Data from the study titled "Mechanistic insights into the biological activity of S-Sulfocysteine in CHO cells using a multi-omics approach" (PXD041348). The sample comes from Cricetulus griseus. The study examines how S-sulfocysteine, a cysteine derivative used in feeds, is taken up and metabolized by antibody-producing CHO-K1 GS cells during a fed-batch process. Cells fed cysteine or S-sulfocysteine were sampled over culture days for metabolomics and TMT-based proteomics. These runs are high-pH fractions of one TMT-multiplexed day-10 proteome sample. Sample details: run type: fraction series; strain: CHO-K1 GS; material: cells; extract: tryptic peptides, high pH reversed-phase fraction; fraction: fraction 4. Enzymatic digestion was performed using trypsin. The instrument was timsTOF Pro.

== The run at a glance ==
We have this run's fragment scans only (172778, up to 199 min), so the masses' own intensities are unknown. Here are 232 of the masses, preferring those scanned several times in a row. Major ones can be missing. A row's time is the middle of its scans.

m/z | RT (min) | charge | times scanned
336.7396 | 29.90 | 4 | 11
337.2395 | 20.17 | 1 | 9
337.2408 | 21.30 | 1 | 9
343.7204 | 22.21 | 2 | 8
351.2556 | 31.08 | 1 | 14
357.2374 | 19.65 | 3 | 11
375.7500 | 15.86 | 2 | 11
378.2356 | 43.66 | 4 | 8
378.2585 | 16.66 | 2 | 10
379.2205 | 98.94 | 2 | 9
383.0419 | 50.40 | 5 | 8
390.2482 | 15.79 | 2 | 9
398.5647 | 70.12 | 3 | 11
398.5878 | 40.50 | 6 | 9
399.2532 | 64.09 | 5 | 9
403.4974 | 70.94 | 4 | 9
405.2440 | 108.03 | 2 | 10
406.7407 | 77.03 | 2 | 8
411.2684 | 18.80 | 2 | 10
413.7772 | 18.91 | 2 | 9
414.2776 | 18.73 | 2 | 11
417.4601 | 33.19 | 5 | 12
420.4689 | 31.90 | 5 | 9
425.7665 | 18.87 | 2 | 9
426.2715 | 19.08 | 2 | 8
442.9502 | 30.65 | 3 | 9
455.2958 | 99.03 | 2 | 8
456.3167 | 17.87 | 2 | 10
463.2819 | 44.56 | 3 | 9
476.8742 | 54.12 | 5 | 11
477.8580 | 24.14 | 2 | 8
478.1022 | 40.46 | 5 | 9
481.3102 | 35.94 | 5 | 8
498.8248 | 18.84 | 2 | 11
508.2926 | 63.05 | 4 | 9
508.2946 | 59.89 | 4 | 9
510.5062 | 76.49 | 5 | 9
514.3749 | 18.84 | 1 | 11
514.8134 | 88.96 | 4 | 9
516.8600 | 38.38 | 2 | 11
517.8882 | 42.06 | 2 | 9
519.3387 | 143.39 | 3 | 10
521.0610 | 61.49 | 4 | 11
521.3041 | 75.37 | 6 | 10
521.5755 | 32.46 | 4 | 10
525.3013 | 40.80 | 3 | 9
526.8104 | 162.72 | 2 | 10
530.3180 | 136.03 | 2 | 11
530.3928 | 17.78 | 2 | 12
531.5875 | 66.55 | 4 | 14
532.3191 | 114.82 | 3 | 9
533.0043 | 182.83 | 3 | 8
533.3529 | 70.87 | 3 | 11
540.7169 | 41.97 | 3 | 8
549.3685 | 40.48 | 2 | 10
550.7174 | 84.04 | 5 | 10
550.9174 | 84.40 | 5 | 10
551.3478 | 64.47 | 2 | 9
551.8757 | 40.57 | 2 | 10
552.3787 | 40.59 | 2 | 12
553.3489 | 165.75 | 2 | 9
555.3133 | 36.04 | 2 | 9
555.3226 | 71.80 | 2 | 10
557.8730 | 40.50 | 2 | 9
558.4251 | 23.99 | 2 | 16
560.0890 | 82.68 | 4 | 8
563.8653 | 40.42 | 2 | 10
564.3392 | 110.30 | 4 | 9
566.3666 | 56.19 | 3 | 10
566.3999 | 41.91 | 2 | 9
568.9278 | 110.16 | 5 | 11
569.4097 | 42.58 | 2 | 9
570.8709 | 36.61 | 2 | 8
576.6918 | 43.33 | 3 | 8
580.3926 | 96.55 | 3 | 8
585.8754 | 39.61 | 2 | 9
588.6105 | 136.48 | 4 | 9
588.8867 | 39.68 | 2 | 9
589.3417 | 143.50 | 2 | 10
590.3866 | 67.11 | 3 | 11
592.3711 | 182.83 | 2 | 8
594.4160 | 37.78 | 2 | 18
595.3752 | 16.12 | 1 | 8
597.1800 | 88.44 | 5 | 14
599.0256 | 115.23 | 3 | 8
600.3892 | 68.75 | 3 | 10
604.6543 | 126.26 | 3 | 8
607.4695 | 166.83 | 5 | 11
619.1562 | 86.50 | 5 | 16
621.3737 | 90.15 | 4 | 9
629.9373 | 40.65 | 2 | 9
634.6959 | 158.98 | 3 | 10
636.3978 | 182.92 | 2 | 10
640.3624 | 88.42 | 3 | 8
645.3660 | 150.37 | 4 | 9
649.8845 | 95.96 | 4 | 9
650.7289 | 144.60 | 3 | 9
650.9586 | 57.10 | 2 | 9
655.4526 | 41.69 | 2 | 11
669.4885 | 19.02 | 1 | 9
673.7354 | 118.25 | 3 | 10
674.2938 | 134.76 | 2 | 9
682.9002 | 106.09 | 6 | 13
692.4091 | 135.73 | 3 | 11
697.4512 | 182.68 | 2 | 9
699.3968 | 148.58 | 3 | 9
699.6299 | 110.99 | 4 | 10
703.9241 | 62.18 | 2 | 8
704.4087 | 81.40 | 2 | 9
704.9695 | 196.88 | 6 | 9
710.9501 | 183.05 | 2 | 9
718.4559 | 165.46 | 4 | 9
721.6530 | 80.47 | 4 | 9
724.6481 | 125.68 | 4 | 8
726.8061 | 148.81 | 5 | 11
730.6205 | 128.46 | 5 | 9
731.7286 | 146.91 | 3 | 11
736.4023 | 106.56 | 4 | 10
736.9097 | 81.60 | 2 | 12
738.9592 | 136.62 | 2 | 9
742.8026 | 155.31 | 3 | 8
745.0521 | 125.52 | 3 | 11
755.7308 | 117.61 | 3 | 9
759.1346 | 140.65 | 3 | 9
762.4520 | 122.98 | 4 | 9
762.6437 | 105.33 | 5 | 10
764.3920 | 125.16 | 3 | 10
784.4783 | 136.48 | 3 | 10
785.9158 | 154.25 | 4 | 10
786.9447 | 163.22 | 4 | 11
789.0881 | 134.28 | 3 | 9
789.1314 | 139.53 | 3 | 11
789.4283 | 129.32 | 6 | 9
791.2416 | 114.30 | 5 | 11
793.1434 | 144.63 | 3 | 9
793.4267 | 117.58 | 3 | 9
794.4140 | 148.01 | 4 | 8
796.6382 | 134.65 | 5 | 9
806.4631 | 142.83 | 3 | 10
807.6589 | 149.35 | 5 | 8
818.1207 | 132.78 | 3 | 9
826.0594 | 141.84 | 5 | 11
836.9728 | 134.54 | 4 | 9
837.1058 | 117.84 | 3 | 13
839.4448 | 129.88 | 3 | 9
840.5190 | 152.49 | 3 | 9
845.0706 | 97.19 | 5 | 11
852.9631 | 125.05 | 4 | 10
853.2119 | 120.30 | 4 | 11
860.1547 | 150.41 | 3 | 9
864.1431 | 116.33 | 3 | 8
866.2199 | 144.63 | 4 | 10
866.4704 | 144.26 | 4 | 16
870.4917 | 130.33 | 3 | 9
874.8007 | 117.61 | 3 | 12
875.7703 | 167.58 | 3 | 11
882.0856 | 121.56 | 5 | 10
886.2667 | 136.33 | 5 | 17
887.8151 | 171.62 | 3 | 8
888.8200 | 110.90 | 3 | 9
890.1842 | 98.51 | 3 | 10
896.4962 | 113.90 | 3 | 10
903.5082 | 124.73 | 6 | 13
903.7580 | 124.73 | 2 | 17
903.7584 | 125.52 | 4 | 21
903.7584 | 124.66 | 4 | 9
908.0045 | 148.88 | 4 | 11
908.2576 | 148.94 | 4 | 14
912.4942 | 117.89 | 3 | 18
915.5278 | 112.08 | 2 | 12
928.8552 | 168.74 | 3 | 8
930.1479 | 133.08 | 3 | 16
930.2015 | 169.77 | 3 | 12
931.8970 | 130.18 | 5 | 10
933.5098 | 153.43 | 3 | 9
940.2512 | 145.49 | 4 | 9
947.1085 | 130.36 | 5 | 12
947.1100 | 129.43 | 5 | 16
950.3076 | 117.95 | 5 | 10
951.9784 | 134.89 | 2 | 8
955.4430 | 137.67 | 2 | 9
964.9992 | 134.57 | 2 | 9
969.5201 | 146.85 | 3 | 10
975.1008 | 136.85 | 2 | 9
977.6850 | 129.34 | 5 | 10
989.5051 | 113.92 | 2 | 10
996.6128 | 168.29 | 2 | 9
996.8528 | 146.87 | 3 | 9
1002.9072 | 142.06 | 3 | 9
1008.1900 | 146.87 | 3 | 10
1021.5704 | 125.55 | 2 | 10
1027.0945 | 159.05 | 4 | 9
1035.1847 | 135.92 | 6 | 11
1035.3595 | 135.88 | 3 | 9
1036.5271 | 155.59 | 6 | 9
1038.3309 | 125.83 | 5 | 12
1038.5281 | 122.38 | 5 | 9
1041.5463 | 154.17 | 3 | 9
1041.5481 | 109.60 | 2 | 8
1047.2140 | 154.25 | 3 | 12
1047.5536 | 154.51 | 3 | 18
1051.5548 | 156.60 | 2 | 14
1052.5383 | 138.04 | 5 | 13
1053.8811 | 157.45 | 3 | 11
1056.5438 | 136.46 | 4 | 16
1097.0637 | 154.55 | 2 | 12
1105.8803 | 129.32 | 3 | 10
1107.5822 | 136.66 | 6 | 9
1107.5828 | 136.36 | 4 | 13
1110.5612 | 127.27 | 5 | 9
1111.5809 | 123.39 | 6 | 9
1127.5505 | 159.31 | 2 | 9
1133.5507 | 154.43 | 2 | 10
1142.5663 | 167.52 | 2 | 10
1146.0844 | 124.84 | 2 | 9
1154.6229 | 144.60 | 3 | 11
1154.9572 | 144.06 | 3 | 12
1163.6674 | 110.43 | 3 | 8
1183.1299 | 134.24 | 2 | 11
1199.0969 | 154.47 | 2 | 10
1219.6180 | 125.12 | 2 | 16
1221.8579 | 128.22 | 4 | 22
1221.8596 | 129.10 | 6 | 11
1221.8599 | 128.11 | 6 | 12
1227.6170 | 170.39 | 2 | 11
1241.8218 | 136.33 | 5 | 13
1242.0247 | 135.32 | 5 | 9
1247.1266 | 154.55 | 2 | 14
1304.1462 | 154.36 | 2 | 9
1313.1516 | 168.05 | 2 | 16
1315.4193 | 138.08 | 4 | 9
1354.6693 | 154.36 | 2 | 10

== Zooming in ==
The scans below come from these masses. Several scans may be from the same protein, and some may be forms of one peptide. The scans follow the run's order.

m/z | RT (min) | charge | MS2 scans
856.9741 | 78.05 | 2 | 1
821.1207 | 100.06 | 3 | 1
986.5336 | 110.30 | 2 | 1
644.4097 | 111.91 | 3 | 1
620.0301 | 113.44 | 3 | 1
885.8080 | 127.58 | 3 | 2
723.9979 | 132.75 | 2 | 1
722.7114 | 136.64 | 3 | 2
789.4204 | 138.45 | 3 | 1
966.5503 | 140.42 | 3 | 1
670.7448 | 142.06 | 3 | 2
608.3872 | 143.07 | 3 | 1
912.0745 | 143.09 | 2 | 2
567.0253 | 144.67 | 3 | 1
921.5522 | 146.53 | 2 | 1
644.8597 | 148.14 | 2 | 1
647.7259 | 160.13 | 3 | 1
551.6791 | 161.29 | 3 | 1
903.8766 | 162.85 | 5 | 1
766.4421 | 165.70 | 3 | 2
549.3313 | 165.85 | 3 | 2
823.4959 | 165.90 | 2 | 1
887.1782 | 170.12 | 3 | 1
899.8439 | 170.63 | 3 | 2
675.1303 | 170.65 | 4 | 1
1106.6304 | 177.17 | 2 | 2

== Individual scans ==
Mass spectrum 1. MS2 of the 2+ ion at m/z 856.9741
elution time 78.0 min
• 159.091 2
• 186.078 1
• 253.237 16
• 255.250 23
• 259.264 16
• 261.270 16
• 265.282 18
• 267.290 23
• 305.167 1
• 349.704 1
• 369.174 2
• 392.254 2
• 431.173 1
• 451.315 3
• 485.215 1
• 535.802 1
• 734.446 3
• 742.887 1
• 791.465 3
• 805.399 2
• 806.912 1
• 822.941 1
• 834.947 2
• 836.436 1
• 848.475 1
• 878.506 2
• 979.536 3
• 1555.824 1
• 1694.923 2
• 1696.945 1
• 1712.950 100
Suggested sequence: (+304.21)-SSPSATSGPWK(+304.21)
ID confidence: good, 90%
Explained peaks: 734.446 y3+, 791.465 y4+, 451.315 y1+, 979.536 y6+, 878.506 y5+, 392.254 b1+, 159.091 immonium W, 848.475 precursor-NH3++

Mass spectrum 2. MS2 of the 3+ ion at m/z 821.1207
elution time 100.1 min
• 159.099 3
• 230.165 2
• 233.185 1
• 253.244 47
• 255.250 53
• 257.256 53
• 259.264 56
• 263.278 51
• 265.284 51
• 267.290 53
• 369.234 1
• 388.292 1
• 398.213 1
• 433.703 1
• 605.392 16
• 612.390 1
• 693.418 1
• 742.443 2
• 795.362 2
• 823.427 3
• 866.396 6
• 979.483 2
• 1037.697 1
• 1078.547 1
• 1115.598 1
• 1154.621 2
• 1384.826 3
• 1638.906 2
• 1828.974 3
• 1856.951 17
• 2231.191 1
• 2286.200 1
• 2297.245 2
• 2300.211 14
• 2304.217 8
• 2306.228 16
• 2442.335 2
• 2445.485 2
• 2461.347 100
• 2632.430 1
Suggested sequence: (+304.21)-SC(+57.02)ENAIVC(+57.02)WK(+304.21)PGK(+304.21)
ID confidence: good, 90%
Explained peaks: 2461.347 precursor+, 1856.951 b10+, 605.392 y3+, 866.396 b5+, 1828.974 a10+, 979.483 b6+, 795.362 b4+, 1078.547 b7+, 1037.697 y4+, 612.390 y5++

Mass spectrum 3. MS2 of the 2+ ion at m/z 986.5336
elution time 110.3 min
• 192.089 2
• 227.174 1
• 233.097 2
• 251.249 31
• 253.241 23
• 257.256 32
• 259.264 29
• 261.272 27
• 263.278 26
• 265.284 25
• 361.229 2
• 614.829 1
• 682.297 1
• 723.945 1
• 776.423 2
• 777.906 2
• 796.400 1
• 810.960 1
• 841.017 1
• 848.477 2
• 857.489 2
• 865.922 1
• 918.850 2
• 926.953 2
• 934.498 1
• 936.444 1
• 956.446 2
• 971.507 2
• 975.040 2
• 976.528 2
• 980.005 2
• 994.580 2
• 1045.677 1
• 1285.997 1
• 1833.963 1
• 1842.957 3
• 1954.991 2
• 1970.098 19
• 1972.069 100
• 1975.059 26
Suggested sequence: (+304.21)-C(+57.02)PTLAMPANGGFK(+304.21)
ID confidence: tentative, 60%
Also possible: anything else (tentative, 40%)
Explained peaks: 1972.069 precursor+, 994.580 y7+, 776.423 b4+

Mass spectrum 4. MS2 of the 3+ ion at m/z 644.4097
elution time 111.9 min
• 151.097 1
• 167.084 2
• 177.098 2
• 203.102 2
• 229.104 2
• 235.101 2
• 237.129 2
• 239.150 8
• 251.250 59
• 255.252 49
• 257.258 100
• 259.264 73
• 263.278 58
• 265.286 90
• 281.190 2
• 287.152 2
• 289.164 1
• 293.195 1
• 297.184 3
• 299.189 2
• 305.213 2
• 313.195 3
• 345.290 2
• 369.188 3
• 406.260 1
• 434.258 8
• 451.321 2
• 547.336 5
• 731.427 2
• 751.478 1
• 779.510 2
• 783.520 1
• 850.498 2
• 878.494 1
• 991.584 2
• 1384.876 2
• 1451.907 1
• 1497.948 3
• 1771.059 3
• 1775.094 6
Suggested sequence: (+304.21)-ELPSFLGK(+304.21)K(+304.21)
ID confidence: good, 90%
Explained peaks: 434.258 b1+, 547.336 b2+, 1497.948 y8+, 1384.876 y7+, 850.498 a5+, 731.427 b4+, 305.213 whole tag, 451.321 y1+, 991.584 b6+, 878.494 b5+, 406.260 a1+

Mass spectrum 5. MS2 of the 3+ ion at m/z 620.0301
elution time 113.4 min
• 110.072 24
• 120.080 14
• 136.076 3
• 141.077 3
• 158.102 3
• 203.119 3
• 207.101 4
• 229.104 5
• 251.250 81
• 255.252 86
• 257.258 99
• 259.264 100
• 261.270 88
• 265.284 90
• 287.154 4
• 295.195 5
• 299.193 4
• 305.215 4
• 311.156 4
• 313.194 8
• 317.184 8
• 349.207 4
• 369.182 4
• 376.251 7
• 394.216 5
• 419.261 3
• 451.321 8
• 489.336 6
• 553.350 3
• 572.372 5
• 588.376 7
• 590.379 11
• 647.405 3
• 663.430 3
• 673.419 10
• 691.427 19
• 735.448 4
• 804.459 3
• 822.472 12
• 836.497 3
Suggested sequence: (+304.21)-ALTTMVTTFHK(+304.21)
ID confidence: firm, 99%
Explained peaks: 110.072 immonium H, 691.427 b4+, 120.080 immonium F, 822.472 b5+, 590.379 b3+, 673.419 b4-H2O+, 451.321 y1+, 588.376 y2+, 376.251 b1+, 489.336 b2+, 572.372 b3-H2O+, 305.215 whole tag, 735.448 y3+, 836.497 y4+, 804.459 b5-H2O+

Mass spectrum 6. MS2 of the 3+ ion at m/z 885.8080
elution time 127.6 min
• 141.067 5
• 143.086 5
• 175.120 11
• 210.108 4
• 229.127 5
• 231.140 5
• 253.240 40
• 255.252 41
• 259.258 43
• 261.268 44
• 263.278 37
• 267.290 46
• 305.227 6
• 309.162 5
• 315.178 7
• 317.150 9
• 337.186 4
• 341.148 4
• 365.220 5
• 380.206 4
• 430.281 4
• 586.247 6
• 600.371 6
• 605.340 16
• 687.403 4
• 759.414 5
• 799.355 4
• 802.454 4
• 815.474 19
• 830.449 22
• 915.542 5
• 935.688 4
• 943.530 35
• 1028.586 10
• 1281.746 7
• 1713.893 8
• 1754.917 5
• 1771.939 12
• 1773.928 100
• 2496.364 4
Suggested sequence: (+304.21)-WNPGALPSNTGEVNVQSGIIAAR
ID confidence: good, 90%
Explained peaks: 943.530 b6+, 830.449 b5+, 815.474 y8+, 605.340 b2+, 175.120 y1+, 1028.586 y10+, 586.247 PSNTGE internal, 600.371 y6+, 229.127 y2-NH3+, 915.542 a6+, 759.414 b4+, 430.281 y4+, 687.403 y7+, 802.454 a5+

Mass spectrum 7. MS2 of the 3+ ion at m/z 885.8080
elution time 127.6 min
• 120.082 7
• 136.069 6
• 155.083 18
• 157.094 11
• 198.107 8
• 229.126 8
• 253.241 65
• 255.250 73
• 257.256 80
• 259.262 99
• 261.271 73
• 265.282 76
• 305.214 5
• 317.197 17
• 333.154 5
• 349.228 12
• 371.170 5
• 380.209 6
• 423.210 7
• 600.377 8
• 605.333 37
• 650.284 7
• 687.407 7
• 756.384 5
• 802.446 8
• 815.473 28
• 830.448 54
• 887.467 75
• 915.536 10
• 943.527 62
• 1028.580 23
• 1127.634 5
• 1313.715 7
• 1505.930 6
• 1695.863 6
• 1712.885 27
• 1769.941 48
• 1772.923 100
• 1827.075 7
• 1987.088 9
Same precursor as scan 6 and at about the same time. Shared peaks include that scan's b2+, b5+, b6+, y6+, y7+, y8+ and y10+.
Suggested sequence: (+304.21)-WNPGALPSNTGEVNVQSGIIAAR
ID confidence: good, 90%
Explained peaks: 943.527 b6+, 830.448 b5+, 605.333 b2+, 815.473 y8+, 1712.885 y17+, 1028.580 y10+, 317.197 y3+, 915.536 a6+, 600.377 y6+, 229.126 y2-NH3+, 802.446 a5+, 687.407 y7+, 1313.715 y13+, 1695.863 y17-NH3+, 756.384 y15-NH3++, 1127.634 b8+, 305.214 whole tag

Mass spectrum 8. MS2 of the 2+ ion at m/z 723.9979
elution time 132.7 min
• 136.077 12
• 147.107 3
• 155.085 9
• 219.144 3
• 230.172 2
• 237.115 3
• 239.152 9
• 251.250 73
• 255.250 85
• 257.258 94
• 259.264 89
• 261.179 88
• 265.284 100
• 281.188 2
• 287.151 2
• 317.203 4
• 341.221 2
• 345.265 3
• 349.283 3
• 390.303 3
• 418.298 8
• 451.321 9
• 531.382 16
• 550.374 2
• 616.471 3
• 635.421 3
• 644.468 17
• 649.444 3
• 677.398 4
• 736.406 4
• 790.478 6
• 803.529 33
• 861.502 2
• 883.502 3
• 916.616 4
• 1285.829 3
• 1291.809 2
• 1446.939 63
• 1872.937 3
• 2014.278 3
Suggested sequence: (+304.21)-LLLPGVVK(+304.21)
ID confidence: good, 90%
Explained peaks: 803.529 y5+, 644.468 b3+, 531.382 b2+, 451.321 y1+, 418.298 b1+, 916.616 y6+, 390.303 a1+, 616.471 a3+

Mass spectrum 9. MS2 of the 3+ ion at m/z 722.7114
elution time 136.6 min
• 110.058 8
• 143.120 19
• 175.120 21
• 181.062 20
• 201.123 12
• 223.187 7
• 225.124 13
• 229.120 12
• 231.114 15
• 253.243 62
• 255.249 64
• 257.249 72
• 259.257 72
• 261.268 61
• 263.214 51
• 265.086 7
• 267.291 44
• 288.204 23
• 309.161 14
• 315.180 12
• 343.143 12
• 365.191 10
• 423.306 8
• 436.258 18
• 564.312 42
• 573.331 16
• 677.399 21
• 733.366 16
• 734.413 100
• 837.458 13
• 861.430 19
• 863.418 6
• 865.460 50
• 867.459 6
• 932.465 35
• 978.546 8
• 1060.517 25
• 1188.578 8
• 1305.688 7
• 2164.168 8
Suggested sequence: (+304.21)-MQLGMLQQAQC(+57.02)GLDLR
ID confidence: firm, 99%
Explained peaks: 734.413 b4+, 865.460 b5+, 564.312 b2+, 932.465 y8+, 1060.517 y9+, 288.204 y2+, 677.399 b3+, 175.120 y1+, 861.430 y7+, 436.258 b1+, 573.331 y5+, 733.366 y6+, 1188.578 y10+, 978.546 b6+, 1305.688 b9+

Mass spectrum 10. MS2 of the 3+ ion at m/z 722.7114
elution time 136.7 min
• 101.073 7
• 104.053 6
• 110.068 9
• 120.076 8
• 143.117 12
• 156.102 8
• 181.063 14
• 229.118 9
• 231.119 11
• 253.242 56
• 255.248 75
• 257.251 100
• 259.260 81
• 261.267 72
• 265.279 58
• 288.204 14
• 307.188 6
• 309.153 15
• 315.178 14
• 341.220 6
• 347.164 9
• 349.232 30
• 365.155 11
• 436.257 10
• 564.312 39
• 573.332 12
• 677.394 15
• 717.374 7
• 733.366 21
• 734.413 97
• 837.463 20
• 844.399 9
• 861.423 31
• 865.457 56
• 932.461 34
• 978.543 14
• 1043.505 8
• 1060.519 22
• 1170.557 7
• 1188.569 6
Same precursor as scan 9 and at about the same time. Recurring here: that scan's b6+, y2+, y5+, y6+, y7+, y8+, y9+ and y10+.
Suggested sequence: (+304.21)-MQLGMLQQAQC(+57.02)GLDLR
ID confidence: firm, 99%
Explained peaks: 734.413 b4+, 865.457 b5+, 564.312 b2+, 932.461 y8+, 861.423 y7+, 1060.519 y9+, 733.366 y6+, 837.463 a5+, 677.394 b3+, 288.204 y2+, 978.543 b6+, 573.332 y5+, 436.257 b1+, 844.399 y7-NH3+, 1170.557 y10-H2O+, 104.053 immonium M, 1188.569 y10+

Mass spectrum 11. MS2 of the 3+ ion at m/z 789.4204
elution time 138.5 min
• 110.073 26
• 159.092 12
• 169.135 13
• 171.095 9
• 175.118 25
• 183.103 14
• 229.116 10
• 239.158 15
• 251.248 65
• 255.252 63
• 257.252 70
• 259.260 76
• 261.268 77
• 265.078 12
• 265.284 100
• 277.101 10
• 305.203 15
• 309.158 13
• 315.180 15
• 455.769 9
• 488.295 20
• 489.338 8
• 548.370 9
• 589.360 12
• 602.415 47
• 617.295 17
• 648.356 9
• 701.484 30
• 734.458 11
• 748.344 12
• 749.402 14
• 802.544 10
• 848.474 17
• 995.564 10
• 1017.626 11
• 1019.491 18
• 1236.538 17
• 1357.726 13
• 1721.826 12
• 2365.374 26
Suggested sequence: (+304.21)-ALLVTNTLGC(+57.02)GTLMAAGDGAR
ID confidence: firm, 99%
Explained peaks: 602.415 b3+, 701.484 b4+, 175.118 y1+, 1019.491 y11+, 1236.538 y13+, 617.295 y7+, 309.158 y7++, 748.344 y8+, 1017.626 b7+, 802.544 b5+, 489.338 b2+

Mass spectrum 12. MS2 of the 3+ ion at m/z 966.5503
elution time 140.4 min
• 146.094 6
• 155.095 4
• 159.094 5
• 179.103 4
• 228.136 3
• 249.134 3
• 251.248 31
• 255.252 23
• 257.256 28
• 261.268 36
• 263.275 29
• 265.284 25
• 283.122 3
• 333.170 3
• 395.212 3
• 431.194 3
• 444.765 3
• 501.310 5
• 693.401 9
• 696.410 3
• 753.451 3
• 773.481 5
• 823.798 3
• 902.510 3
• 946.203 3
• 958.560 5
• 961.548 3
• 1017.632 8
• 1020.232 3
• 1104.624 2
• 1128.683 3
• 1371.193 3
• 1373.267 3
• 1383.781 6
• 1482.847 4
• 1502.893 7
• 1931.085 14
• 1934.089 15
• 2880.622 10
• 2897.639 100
Suggested sequence: (+304.21)-LQQVNLQWTVPNLTHQELK(+304.21)
ID confidence: good, 85%
Also possible: anything else (speculative, 15%)
Explained peaks: 2897.639 precursor+, 1383.781 y9+, 958.560 y5+, 159.094 immonium W, 773.481 b4+, 1482.847 y10+, 1128.683 b7+

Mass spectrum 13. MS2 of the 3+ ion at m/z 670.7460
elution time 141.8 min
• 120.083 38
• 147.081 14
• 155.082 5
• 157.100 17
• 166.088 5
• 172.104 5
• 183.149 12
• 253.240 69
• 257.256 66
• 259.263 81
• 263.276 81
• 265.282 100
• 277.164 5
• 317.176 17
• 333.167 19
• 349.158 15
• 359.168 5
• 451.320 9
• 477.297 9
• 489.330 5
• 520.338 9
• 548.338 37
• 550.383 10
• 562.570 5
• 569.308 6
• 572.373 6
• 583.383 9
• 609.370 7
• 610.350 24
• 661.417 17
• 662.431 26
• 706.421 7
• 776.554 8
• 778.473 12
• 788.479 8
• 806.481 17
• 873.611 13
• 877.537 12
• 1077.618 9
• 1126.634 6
Suggested sequence: (+304.21)-TAALQSNFPLLVK(+304.21)
ID confidence: firm, 99%
Explained peaks: 120.083 immonium F, 548.338 b3+, 661.417 b4+, 873.611 y5+, 550.383 y2+, 477.297 b2+, 451.320 y1+, 520.338 a3+, 776.554 y4+

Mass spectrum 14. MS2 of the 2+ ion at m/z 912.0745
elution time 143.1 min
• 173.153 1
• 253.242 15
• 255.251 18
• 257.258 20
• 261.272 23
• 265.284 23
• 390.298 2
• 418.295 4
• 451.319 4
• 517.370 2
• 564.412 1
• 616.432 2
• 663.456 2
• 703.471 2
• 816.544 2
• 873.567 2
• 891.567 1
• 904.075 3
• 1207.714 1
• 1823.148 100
Suggested sequence: (+304.21)-LVVSLGTADVLK(+304.21)
ID confidence: good, 90%
Explained peaks: 1823.148 precursor+, 418.295 b1+, 451.319 y1+, 517.370 b2+, 816.544 b5+, 703.471 b4+, 390.298 a1+, 616.432 b3+, 873.567 b6+, 663.456 y3+, 1207.714 y9+, 564.412 y2+

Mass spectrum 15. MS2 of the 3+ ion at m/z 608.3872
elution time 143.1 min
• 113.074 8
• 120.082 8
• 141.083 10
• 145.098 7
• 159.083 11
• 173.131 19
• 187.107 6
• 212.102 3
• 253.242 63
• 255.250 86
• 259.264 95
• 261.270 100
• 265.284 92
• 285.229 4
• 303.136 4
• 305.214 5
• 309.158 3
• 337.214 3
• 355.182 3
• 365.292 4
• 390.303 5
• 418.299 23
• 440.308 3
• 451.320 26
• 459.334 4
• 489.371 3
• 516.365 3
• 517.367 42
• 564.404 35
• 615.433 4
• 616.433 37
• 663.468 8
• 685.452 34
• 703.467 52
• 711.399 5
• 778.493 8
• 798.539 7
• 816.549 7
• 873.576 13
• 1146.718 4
The same neutral mass as scan 14, at another charge and at about the same time. Shared peaks include that scan's b2+, b3+, b4+, b5+, b6+, y1+, y2+ and y3+.
Suggested sequence: (+304.21)-LVVSLGTADVLK(+304.21)
ID confidence: firm, 99%
Explained peaks: 703.467 b4+, 517.367 b2+, 616.433 b3+, 564.404 y2+, 685.452 b4-H2O+, 451.320 y1+, 418.299 b1+, 873.576 b6+, 663.468 y3+, 778.493 y4+, 816.549 b5+, 798.539 b5-H2O+, 390.303 a1+, 305.214 whole tag, 489.371 a2+

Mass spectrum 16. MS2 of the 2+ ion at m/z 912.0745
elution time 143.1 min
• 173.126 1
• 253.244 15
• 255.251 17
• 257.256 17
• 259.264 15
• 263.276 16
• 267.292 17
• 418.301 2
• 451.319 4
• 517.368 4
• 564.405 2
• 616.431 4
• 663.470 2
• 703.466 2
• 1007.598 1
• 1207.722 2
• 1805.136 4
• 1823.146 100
The same precursor as scan 14 and at about the same time. Recurring here: that scan's b1+, b2+, b3+, b4+, y1+, y2+, y3+ and y9+.
Suggested sequence: (+304.21)-LVVSLGTADVLK(+304.21)
ID confidence: good, 90%
Explained peaks: 1823.146 precursor+, 517.368 b2+, 616.431 b3+, 451.319 y1+, 418.301 b1+, 663.470 y3+, 1207.722 y9+, 564.405 y2+, 703.466 b4+, 1007.598 y7+

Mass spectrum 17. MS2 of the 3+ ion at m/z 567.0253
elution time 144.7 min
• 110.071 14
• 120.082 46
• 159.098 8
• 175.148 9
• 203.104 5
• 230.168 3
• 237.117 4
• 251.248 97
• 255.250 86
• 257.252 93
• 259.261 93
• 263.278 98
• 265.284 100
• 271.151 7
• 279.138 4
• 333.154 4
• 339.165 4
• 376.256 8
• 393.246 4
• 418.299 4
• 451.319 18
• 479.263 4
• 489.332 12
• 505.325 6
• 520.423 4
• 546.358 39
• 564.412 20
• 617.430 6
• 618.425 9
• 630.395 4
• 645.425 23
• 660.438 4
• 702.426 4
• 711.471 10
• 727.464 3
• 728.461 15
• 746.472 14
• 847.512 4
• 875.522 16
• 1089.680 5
Suggested sequence: (+304.21)-ALGVTEIFIK(+304.21)
ID confidence: firm, 99%
Explained peaks: 120.082 immonium F, 546.358 b3+, 645.425 b4+, 564.412 y2+, 451.319 y1+, 875.522 b6+, 728.461 b5-H2O+, 746.472 b5+, 489.332 b2+, 711.471 y3+, 376.256 b1+, 617.430 a4+

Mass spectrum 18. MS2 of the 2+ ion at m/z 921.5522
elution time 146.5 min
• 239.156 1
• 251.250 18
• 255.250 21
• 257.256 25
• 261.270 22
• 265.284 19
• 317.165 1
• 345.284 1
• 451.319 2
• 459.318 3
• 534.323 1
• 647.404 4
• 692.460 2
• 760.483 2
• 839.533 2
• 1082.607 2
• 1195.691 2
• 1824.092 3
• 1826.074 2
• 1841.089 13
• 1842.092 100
Suggested sequence: (+304.21)-TQIIQDFLQK(+304.21)
ID confidence: good, 90%
Explained peaks: 1842.092 precursor+, 647.404 b3+, 451.319 y1+, 839.533 y4+, 1195.691 y7+, 760.483 b4+, 1082.607 y6+, 692.460 y3+, 534.323 b2+

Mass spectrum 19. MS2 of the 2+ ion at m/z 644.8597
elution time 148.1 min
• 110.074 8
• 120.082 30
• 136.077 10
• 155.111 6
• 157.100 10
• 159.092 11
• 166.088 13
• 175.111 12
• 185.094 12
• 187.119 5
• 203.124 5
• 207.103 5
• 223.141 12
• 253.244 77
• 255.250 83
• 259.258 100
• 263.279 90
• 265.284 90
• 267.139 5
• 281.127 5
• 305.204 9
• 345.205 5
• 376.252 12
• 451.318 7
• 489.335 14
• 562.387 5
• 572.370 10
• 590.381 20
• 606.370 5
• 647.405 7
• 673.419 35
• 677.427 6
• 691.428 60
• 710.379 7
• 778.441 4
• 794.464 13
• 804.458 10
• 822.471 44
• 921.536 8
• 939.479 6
Compared with scan 5, the neutral mass is about 569.36 Da lighter. The peaks in common include scan 5's b1+, b2+, b3+, b4+ and b5+. Moved by the same mass: scan 5's y3+ to 166.088 (y1+ here), y4+ to 267.139 (y2+ here).
Suggested sequence: (+304.21)-ALTTMVTTF
ID confidence: firm, 99%
Explained peaks: 691.428 b4+, 822.471 b5+, 673.419 b4-H2O+, 120.082 immonium F, 590.381 b3+, 489.335 b2+, 166.088 y1+, 376.252 b1+, 572.370 b3-H2O+, 804.458 b5-H2O+, 921.536 b6+, 562.387 a3+, 267.139 y2+

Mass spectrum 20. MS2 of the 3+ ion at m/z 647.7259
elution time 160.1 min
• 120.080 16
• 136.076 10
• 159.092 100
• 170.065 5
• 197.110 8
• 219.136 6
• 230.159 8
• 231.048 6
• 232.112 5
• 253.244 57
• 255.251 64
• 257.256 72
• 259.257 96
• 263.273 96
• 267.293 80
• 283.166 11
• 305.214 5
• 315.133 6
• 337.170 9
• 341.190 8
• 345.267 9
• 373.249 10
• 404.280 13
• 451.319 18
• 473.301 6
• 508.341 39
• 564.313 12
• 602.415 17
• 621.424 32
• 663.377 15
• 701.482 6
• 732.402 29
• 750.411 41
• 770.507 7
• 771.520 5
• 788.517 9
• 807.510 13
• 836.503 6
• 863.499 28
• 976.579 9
Suggested sequence: (+304.21)-VC(+57.02)VSLLGTWIGK(+304.21)
ID confidence: good, 90%
Explained peaks: 159.092 immonium W, 750.411 b4+, 508.341 y2+, 621.424 y3+, 732.402 b4-H2O+, 863.499 b5+, 451.319 y1+, 663.377 b3+, 404.280 b1+, 807.510 y4+, 564.313 b2+, 976.579 b6+, 305.214 whole tag

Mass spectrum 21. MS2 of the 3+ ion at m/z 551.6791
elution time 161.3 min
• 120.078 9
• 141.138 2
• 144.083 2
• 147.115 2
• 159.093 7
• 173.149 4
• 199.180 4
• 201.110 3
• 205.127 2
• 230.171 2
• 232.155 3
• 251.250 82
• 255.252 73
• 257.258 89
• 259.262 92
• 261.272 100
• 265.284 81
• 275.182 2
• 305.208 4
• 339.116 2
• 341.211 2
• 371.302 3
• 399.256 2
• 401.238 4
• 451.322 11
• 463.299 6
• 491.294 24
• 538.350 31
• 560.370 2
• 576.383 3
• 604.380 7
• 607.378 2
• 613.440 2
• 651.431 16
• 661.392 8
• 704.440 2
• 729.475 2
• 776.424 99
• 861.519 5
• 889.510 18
Suggested sequence: (+304.21)-WLGDLILSK(+304.21)
ID confidence: firm, 99%
Explained peaks: 776.424 b4+, 538.350 y2+, 491.294 b1+, 889.510 b5+, 651.431 y3+, 451.322 y1+, 661.392 b3+, 159.093 immonium W, 604.380 b2+, 463.299 a1+, 861.519 a5+, 576.383 a2+

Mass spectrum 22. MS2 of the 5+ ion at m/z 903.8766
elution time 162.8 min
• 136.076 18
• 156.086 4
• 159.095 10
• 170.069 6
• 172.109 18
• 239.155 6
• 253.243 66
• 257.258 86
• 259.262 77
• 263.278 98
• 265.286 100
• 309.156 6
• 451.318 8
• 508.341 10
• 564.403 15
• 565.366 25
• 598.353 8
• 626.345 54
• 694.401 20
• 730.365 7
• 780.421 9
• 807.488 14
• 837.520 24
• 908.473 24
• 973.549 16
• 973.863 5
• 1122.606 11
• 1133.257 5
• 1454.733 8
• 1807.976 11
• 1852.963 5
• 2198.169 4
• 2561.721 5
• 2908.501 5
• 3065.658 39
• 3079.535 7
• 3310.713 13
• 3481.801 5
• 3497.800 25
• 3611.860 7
Suggested sequence: not identified

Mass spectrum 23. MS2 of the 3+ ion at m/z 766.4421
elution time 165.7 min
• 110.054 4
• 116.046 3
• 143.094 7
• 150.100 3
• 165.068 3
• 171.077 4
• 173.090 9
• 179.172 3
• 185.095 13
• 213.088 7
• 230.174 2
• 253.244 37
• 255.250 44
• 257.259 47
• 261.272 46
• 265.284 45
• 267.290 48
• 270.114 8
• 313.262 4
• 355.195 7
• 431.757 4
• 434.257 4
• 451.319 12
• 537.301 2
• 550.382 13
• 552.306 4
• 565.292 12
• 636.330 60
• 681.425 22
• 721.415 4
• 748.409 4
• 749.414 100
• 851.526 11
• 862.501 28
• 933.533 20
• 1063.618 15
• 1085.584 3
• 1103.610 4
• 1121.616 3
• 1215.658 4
Suggested sequence: (+304.21)-EMALLATSLPDGIMVK(+304.21)
ID confidence: firm, 99%
Explained peaks: 749.414 b4+, 636.330 b3+, 862.501 b5+, 681.425 y3+, 933.533 b6+, 1063.618 y7+, 550.382 y2+, 565.292 b2+, 451.319 y1+, 851.526 y5+, 173.090 AT internal, 1103.610 b8-H2O+, 721.415 a4+, 434.257 b1+, 1121.616 b8+, 537.301 a2+

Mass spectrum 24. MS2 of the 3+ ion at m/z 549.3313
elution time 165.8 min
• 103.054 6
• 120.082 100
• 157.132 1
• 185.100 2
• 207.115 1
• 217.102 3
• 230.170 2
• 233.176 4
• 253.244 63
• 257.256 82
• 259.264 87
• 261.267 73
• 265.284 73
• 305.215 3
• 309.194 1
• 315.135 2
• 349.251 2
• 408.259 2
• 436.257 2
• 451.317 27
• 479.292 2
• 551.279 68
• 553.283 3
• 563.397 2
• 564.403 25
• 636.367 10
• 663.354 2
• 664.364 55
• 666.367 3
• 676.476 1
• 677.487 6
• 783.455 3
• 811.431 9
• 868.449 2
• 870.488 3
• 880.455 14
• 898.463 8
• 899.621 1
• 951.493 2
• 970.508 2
Suggested sequence: (+304.21)-MDLFSALIK(+304.21)
ID confidence: firm, 99%
Explained peaks: 120.082 immonium F, 551.279 b2+, 664.364 b3+, 451.317 y1+, 564.403 y2+, 880.455 b5-H2O+, 636.367 a3+, 811.431 b4+, 898.463 b5+, 677.487 y3+, 305.215 whole tag, 408.259 a1+, 951.493 b6-H2O+, 436.257 b1+

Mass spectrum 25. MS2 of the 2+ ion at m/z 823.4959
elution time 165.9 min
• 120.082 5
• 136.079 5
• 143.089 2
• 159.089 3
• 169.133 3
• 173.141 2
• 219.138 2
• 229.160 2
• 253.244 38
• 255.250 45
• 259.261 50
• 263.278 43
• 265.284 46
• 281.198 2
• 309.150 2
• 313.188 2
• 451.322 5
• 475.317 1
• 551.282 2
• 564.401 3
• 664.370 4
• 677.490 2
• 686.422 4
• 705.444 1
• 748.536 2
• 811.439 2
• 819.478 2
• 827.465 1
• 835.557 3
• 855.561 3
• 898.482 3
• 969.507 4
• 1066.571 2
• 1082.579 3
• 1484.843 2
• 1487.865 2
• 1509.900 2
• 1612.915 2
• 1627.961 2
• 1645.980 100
Same neutral mass as scan 24, in a different charge state and at about the same time. The peaks in common include that scan's b2+, b3+, b4+, b5+, y1+, y2+ and y3+.
Suggested sequence: (+304.21)-MDLFSALIK(+304.21)
ID confidence: good, 90%
Explained peaks: 1645.980 precursor+, 451.322 y1+, 120.082 immonium F, 969.507 b6+, 664.370 b3+, 564.401 y2+, 835.557 y5+, 898.482 b5+, 1082.579 b7+, 551.282 b2+, 677.490 y3+, 748.536 y4+, 811.439 b4+

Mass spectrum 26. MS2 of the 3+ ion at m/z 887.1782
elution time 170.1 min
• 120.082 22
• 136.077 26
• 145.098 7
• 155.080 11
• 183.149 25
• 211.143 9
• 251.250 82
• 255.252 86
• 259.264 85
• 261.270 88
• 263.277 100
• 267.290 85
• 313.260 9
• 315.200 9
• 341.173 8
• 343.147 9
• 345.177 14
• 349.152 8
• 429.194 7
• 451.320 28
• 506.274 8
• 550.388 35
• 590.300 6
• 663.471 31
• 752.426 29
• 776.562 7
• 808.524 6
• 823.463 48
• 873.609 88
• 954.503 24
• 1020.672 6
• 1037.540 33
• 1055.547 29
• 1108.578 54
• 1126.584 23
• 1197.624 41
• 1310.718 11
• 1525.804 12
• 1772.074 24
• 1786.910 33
Relative to scan 13, this peptide measures about 649.30 Da heavier. Recurring here: that scan's y1+, y2+, y4+ and y5+. Shifted by that mass: that scan's b2+ to 1126.584 (b8+ here), b3+ to 1197.624 (b9+ here), b4+ to 1310.718 (b10+ here).
Suggested sequence: (+304.21)-LYGNAMTAALQSNFPLLVK(+304.21)
ID confidence: firm, 99%
Explained peaks: 873.609 y5+, 1108.578 b8-H2O+, 823.463 b5+, 1197.624 b9+, 550.388 y2+, 1786.910 b14+, 1037.540 b7-H2O+, 663.471 y3+, 1055.547 b7+, 752.426 b4+, 451.320 y1+, 136.077 immonium Y, 183.149 PL-CO internal, 954.503 b6+, 1126.584 b8+, 120.082 immonium F, 1525.804 b12+, 1310.718 b10+, 211.143 PL internal, 349.152 SNF internal, 776.562 y4+, 1020.672 y6+

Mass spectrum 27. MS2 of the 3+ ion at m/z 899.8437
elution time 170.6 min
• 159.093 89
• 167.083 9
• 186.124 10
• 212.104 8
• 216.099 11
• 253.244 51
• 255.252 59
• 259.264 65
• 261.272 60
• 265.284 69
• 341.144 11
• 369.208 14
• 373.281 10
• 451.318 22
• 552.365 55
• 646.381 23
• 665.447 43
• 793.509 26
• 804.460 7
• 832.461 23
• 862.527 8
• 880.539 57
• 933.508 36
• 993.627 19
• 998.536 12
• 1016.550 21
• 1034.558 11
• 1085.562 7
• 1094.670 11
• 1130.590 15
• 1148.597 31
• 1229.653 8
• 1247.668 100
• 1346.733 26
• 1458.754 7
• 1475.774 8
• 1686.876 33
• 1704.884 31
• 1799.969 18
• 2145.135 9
Suggested sequence: (+304.21)-VNQWTTNVVEQTLSQLTK(+304.21)
ID confidence: firm, 99%
Explained peaks: 1247.668 b8+, 159.093 immonium W, 880.539 y5+, 552.365 y2+, 665.447 y3+, 933.508 b5+, 1686.876 b12-H2O+, 1704.884 b12+, 1148.597 b7+, 1346.733 b9+, 793.509 y4+, 832.461 b4+, 646.381 b3+, 451.318 y1+, 1016.550 b6-H2O+, 993.627 y6+, 1799.969 b13-H2O+, 1130.590 b7-H2O+, 216.099 TN internal, 1094.670 y7+, 1034.558 b6+, 1229.653 b8-H2O+, 862.527 y5-H2O+, 1475.774 b10+, 804.460 a4+, 1458.754 b10-NH3+

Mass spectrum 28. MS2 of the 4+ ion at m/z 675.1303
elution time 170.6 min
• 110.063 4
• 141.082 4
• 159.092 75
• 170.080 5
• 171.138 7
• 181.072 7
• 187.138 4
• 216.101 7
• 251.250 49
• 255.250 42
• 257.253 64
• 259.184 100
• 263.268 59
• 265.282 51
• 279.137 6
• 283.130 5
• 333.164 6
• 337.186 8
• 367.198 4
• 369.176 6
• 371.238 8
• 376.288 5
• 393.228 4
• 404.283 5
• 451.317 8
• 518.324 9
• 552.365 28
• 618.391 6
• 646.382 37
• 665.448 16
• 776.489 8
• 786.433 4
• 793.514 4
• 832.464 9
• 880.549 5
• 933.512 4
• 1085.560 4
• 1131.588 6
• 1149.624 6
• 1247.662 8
The same neutral mass as scan 27, in a different charge state and at about the same time. Shared peaks include that scan's b4+, b5+, b8+, y1+, y2+, y3+, y4+ and y5+.
Suggested sequence: (+304.21)-VNQWTTNVVEQTLSQLTK(+304.21)
ID confidence: firm, 99%
Explained peaks: 159.092 immonium W, 646.382 b3+, 552.365 y2+, 665.448 y3+, 832.464 b4+, 518.324 b2+, 451.317 y1+, 1247.662 b8+, 776.489 y4-NH3+, 618.391 a3+, 1131.588 b7-NH3+, 404.283 b1+, 376.288 a1+, 880.549 y5+, 933.512 b5+, 793.514 y4+

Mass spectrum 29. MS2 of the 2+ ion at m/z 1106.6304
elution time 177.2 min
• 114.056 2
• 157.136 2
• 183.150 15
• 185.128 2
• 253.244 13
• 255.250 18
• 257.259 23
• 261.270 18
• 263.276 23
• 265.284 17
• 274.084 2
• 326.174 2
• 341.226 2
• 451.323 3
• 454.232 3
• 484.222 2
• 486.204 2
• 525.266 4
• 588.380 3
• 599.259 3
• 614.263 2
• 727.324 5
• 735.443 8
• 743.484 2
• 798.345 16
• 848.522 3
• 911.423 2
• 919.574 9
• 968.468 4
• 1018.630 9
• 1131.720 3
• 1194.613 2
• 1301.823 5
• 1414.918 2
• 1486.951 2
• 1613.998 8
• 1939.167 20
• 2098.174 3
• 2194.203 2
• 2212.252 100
Suggested sequence: (+42.01)-AC(+57.02)PLDQAIGLLVAIFHK(+304.21)
ID confidence: firm, 99%
Explained peaks: 2212.252 precursor+, 1939.167 y15+, 798.345 b7+, 1018.630 y6+, 919.574 y5+, 1613.998 y12+, 735.443 y3+, 1301.823 y9+, 968.468 b9+, 525.266 PLDQA internal, 599.259 b5+, 848.522 y4+, 1131.720 y7+, 454.232 PLDQ internal, 588.380 y2+, 451.323 y1+, 114.056 b1+, 484.222 b4+, 486.204 C(+57.02)PLD internal, 1194.613 b11+, 743.484 y11++, 911.423 b8+, 274.084 b2+, 1414.918 y10+

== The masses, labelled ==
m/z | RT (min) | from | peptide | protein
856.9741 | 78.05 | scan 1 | (+304.21)-SSPSATSGPWK(+304.21) | Champ1
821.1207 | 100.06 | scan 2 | (+304.21)-SC(+57.02)ENAIVC(+57.02)WK(+304.21)PGK(+304.21) | Eed
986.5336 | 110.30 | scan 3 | (+304.21)-C(+57.02)PTLAMPANGGFK(+304.21) (uncertain) | Srpx, if the peptide is right
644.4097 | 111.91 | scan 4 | (+304.21)-ELPSFLGK(+304.21)K(+304.21) | Protein S100-A4 (A0A061IQJ9)
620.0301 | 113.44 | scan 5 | (+304.21)-ALTTMVTTFHK(+304.21) | Protein S100-A4 (A0A061IQJ9)
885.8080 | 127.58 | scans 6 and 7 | (+304.21)-WNPGALPSNTGEVNVQSGIIAAR | Agl
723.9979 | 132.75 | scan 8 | (+304.21)-LLLPGVVK(+304.21) | Lig3
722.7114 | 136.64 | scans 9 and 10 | (+304.21)-MQLGMLQQAQC(+57.02)GLDLR | Srpx
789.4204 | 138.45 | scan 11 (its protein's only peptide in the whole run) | (+304.21)-ALLVTNTLGC(+57.02)GTLMAAGDGAR | Mpv17l2 (rests on one peptide)
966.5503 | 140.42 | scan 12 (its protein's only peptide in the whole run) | (+304.21)-LQQVNLQWTVPNLTHQELK(+304.21) | Osmr (rests on one peptide)
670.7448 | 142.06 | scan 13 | (+304.21)-TAALQSNFPLLVK(+304.21) | Cytochrome P450 20A1 isoform X3 (A0A9J7F765)
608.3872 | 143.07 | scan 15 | (+304.21)-LVVSLGTADVLK(+304.21) | Cytochrome P450 20A1 isoform X3 (A0A9J7F765)
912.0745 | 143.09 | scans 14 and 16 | (+304.21)-LVVSLGTADVLK(+304.21) | Cytochrome P450 20A1 isoform X3 (A0A9J7F765)
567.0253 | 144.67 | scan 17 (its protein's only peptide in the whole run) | (+304.21)-ALGVTEIFIK(+304.21) | Serpini1 (rests on one peptide)
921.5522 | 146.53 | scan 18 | (+304.21)-TQIIQDFLQK(+304.21) | Lig3
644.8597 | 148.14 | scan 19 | (+304.21)-ALTTMVTTF | Protein S100-A4 (A0A061IQJ9)
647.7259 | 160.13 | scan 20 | (+304.21)-VC(+57.02)VSLLGTWIGK(+304.21) | Ube2o
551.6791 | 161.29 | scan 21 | (+304.21)-WLGDLILSK(+304.21) | Eed
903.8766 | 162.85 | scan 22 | unlabelled | -
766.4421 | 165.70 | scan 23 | (+304.21)-EMALLATSLPDGIMVK(+304.21) | Ube2o
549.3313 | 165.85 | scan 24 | (+304.21)-MDLFSALIK(+304.21) | Ube2o
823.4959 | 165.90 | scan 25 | (+304.21)-MDLFSALIK(+304.21) | Ube2o
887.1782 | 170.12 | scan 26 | (+304.21)-LYGNAMTAALQSNFPLLVK(+304.21) | Cytochrome P450 20A1 isoform X3 (A0A9J7F765)
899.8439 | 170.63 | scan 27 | (+304.21)-VNQWTTNVVEQTLSQLTK(+304.21) | Dynlt1
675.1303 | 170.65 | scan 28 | (+304.21)-VNQWTTNVVEQTLSQLTK(+304.21) | Dynlt1
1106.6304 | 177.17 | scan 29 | (+42.01)-AC(+57.02)PLDQAIGLLVAIFHK(+304.21) | Protein S100-A4 (A0A061IQJ9)

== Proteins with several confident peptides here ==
- Scans 2 and 21: 2 peptides of Polycomb protein EED (Eed, A0A8C2LI29). These scans cover residues 321-342 of its 448 residues.
- Scans 4, 5, 19 and 29: 4 peptides of Protein S100-A4 (H671_1g1493, A0A061IQJ9). These scans cover residues 41-49, 113-123 and 161-177 of its 248 residues.
- Scans 8 and 18: 2 peptides of DNA ligase (Lig3, G3GTU1). These scans cover residues 285-294 and 311-318 of its 1014 residues.
- Scans 13, 14, 15, 16 and 26: 3 peptides of Cytochrome P450 20A1 isoform X3 (LOC100768685, A0A9J7F765). These scans cover residues 85-96 and 134-152 of its 470 residues.
- Scans 20, 23, 24 and 25: 3 peptides of (E3-independent) E2 ubiquitin-conjugating enzyme (Ube2o, A0A8C2LDX5). These scans cover residues 968-983, 989-997 and 1046-1057 of its 1298 residues.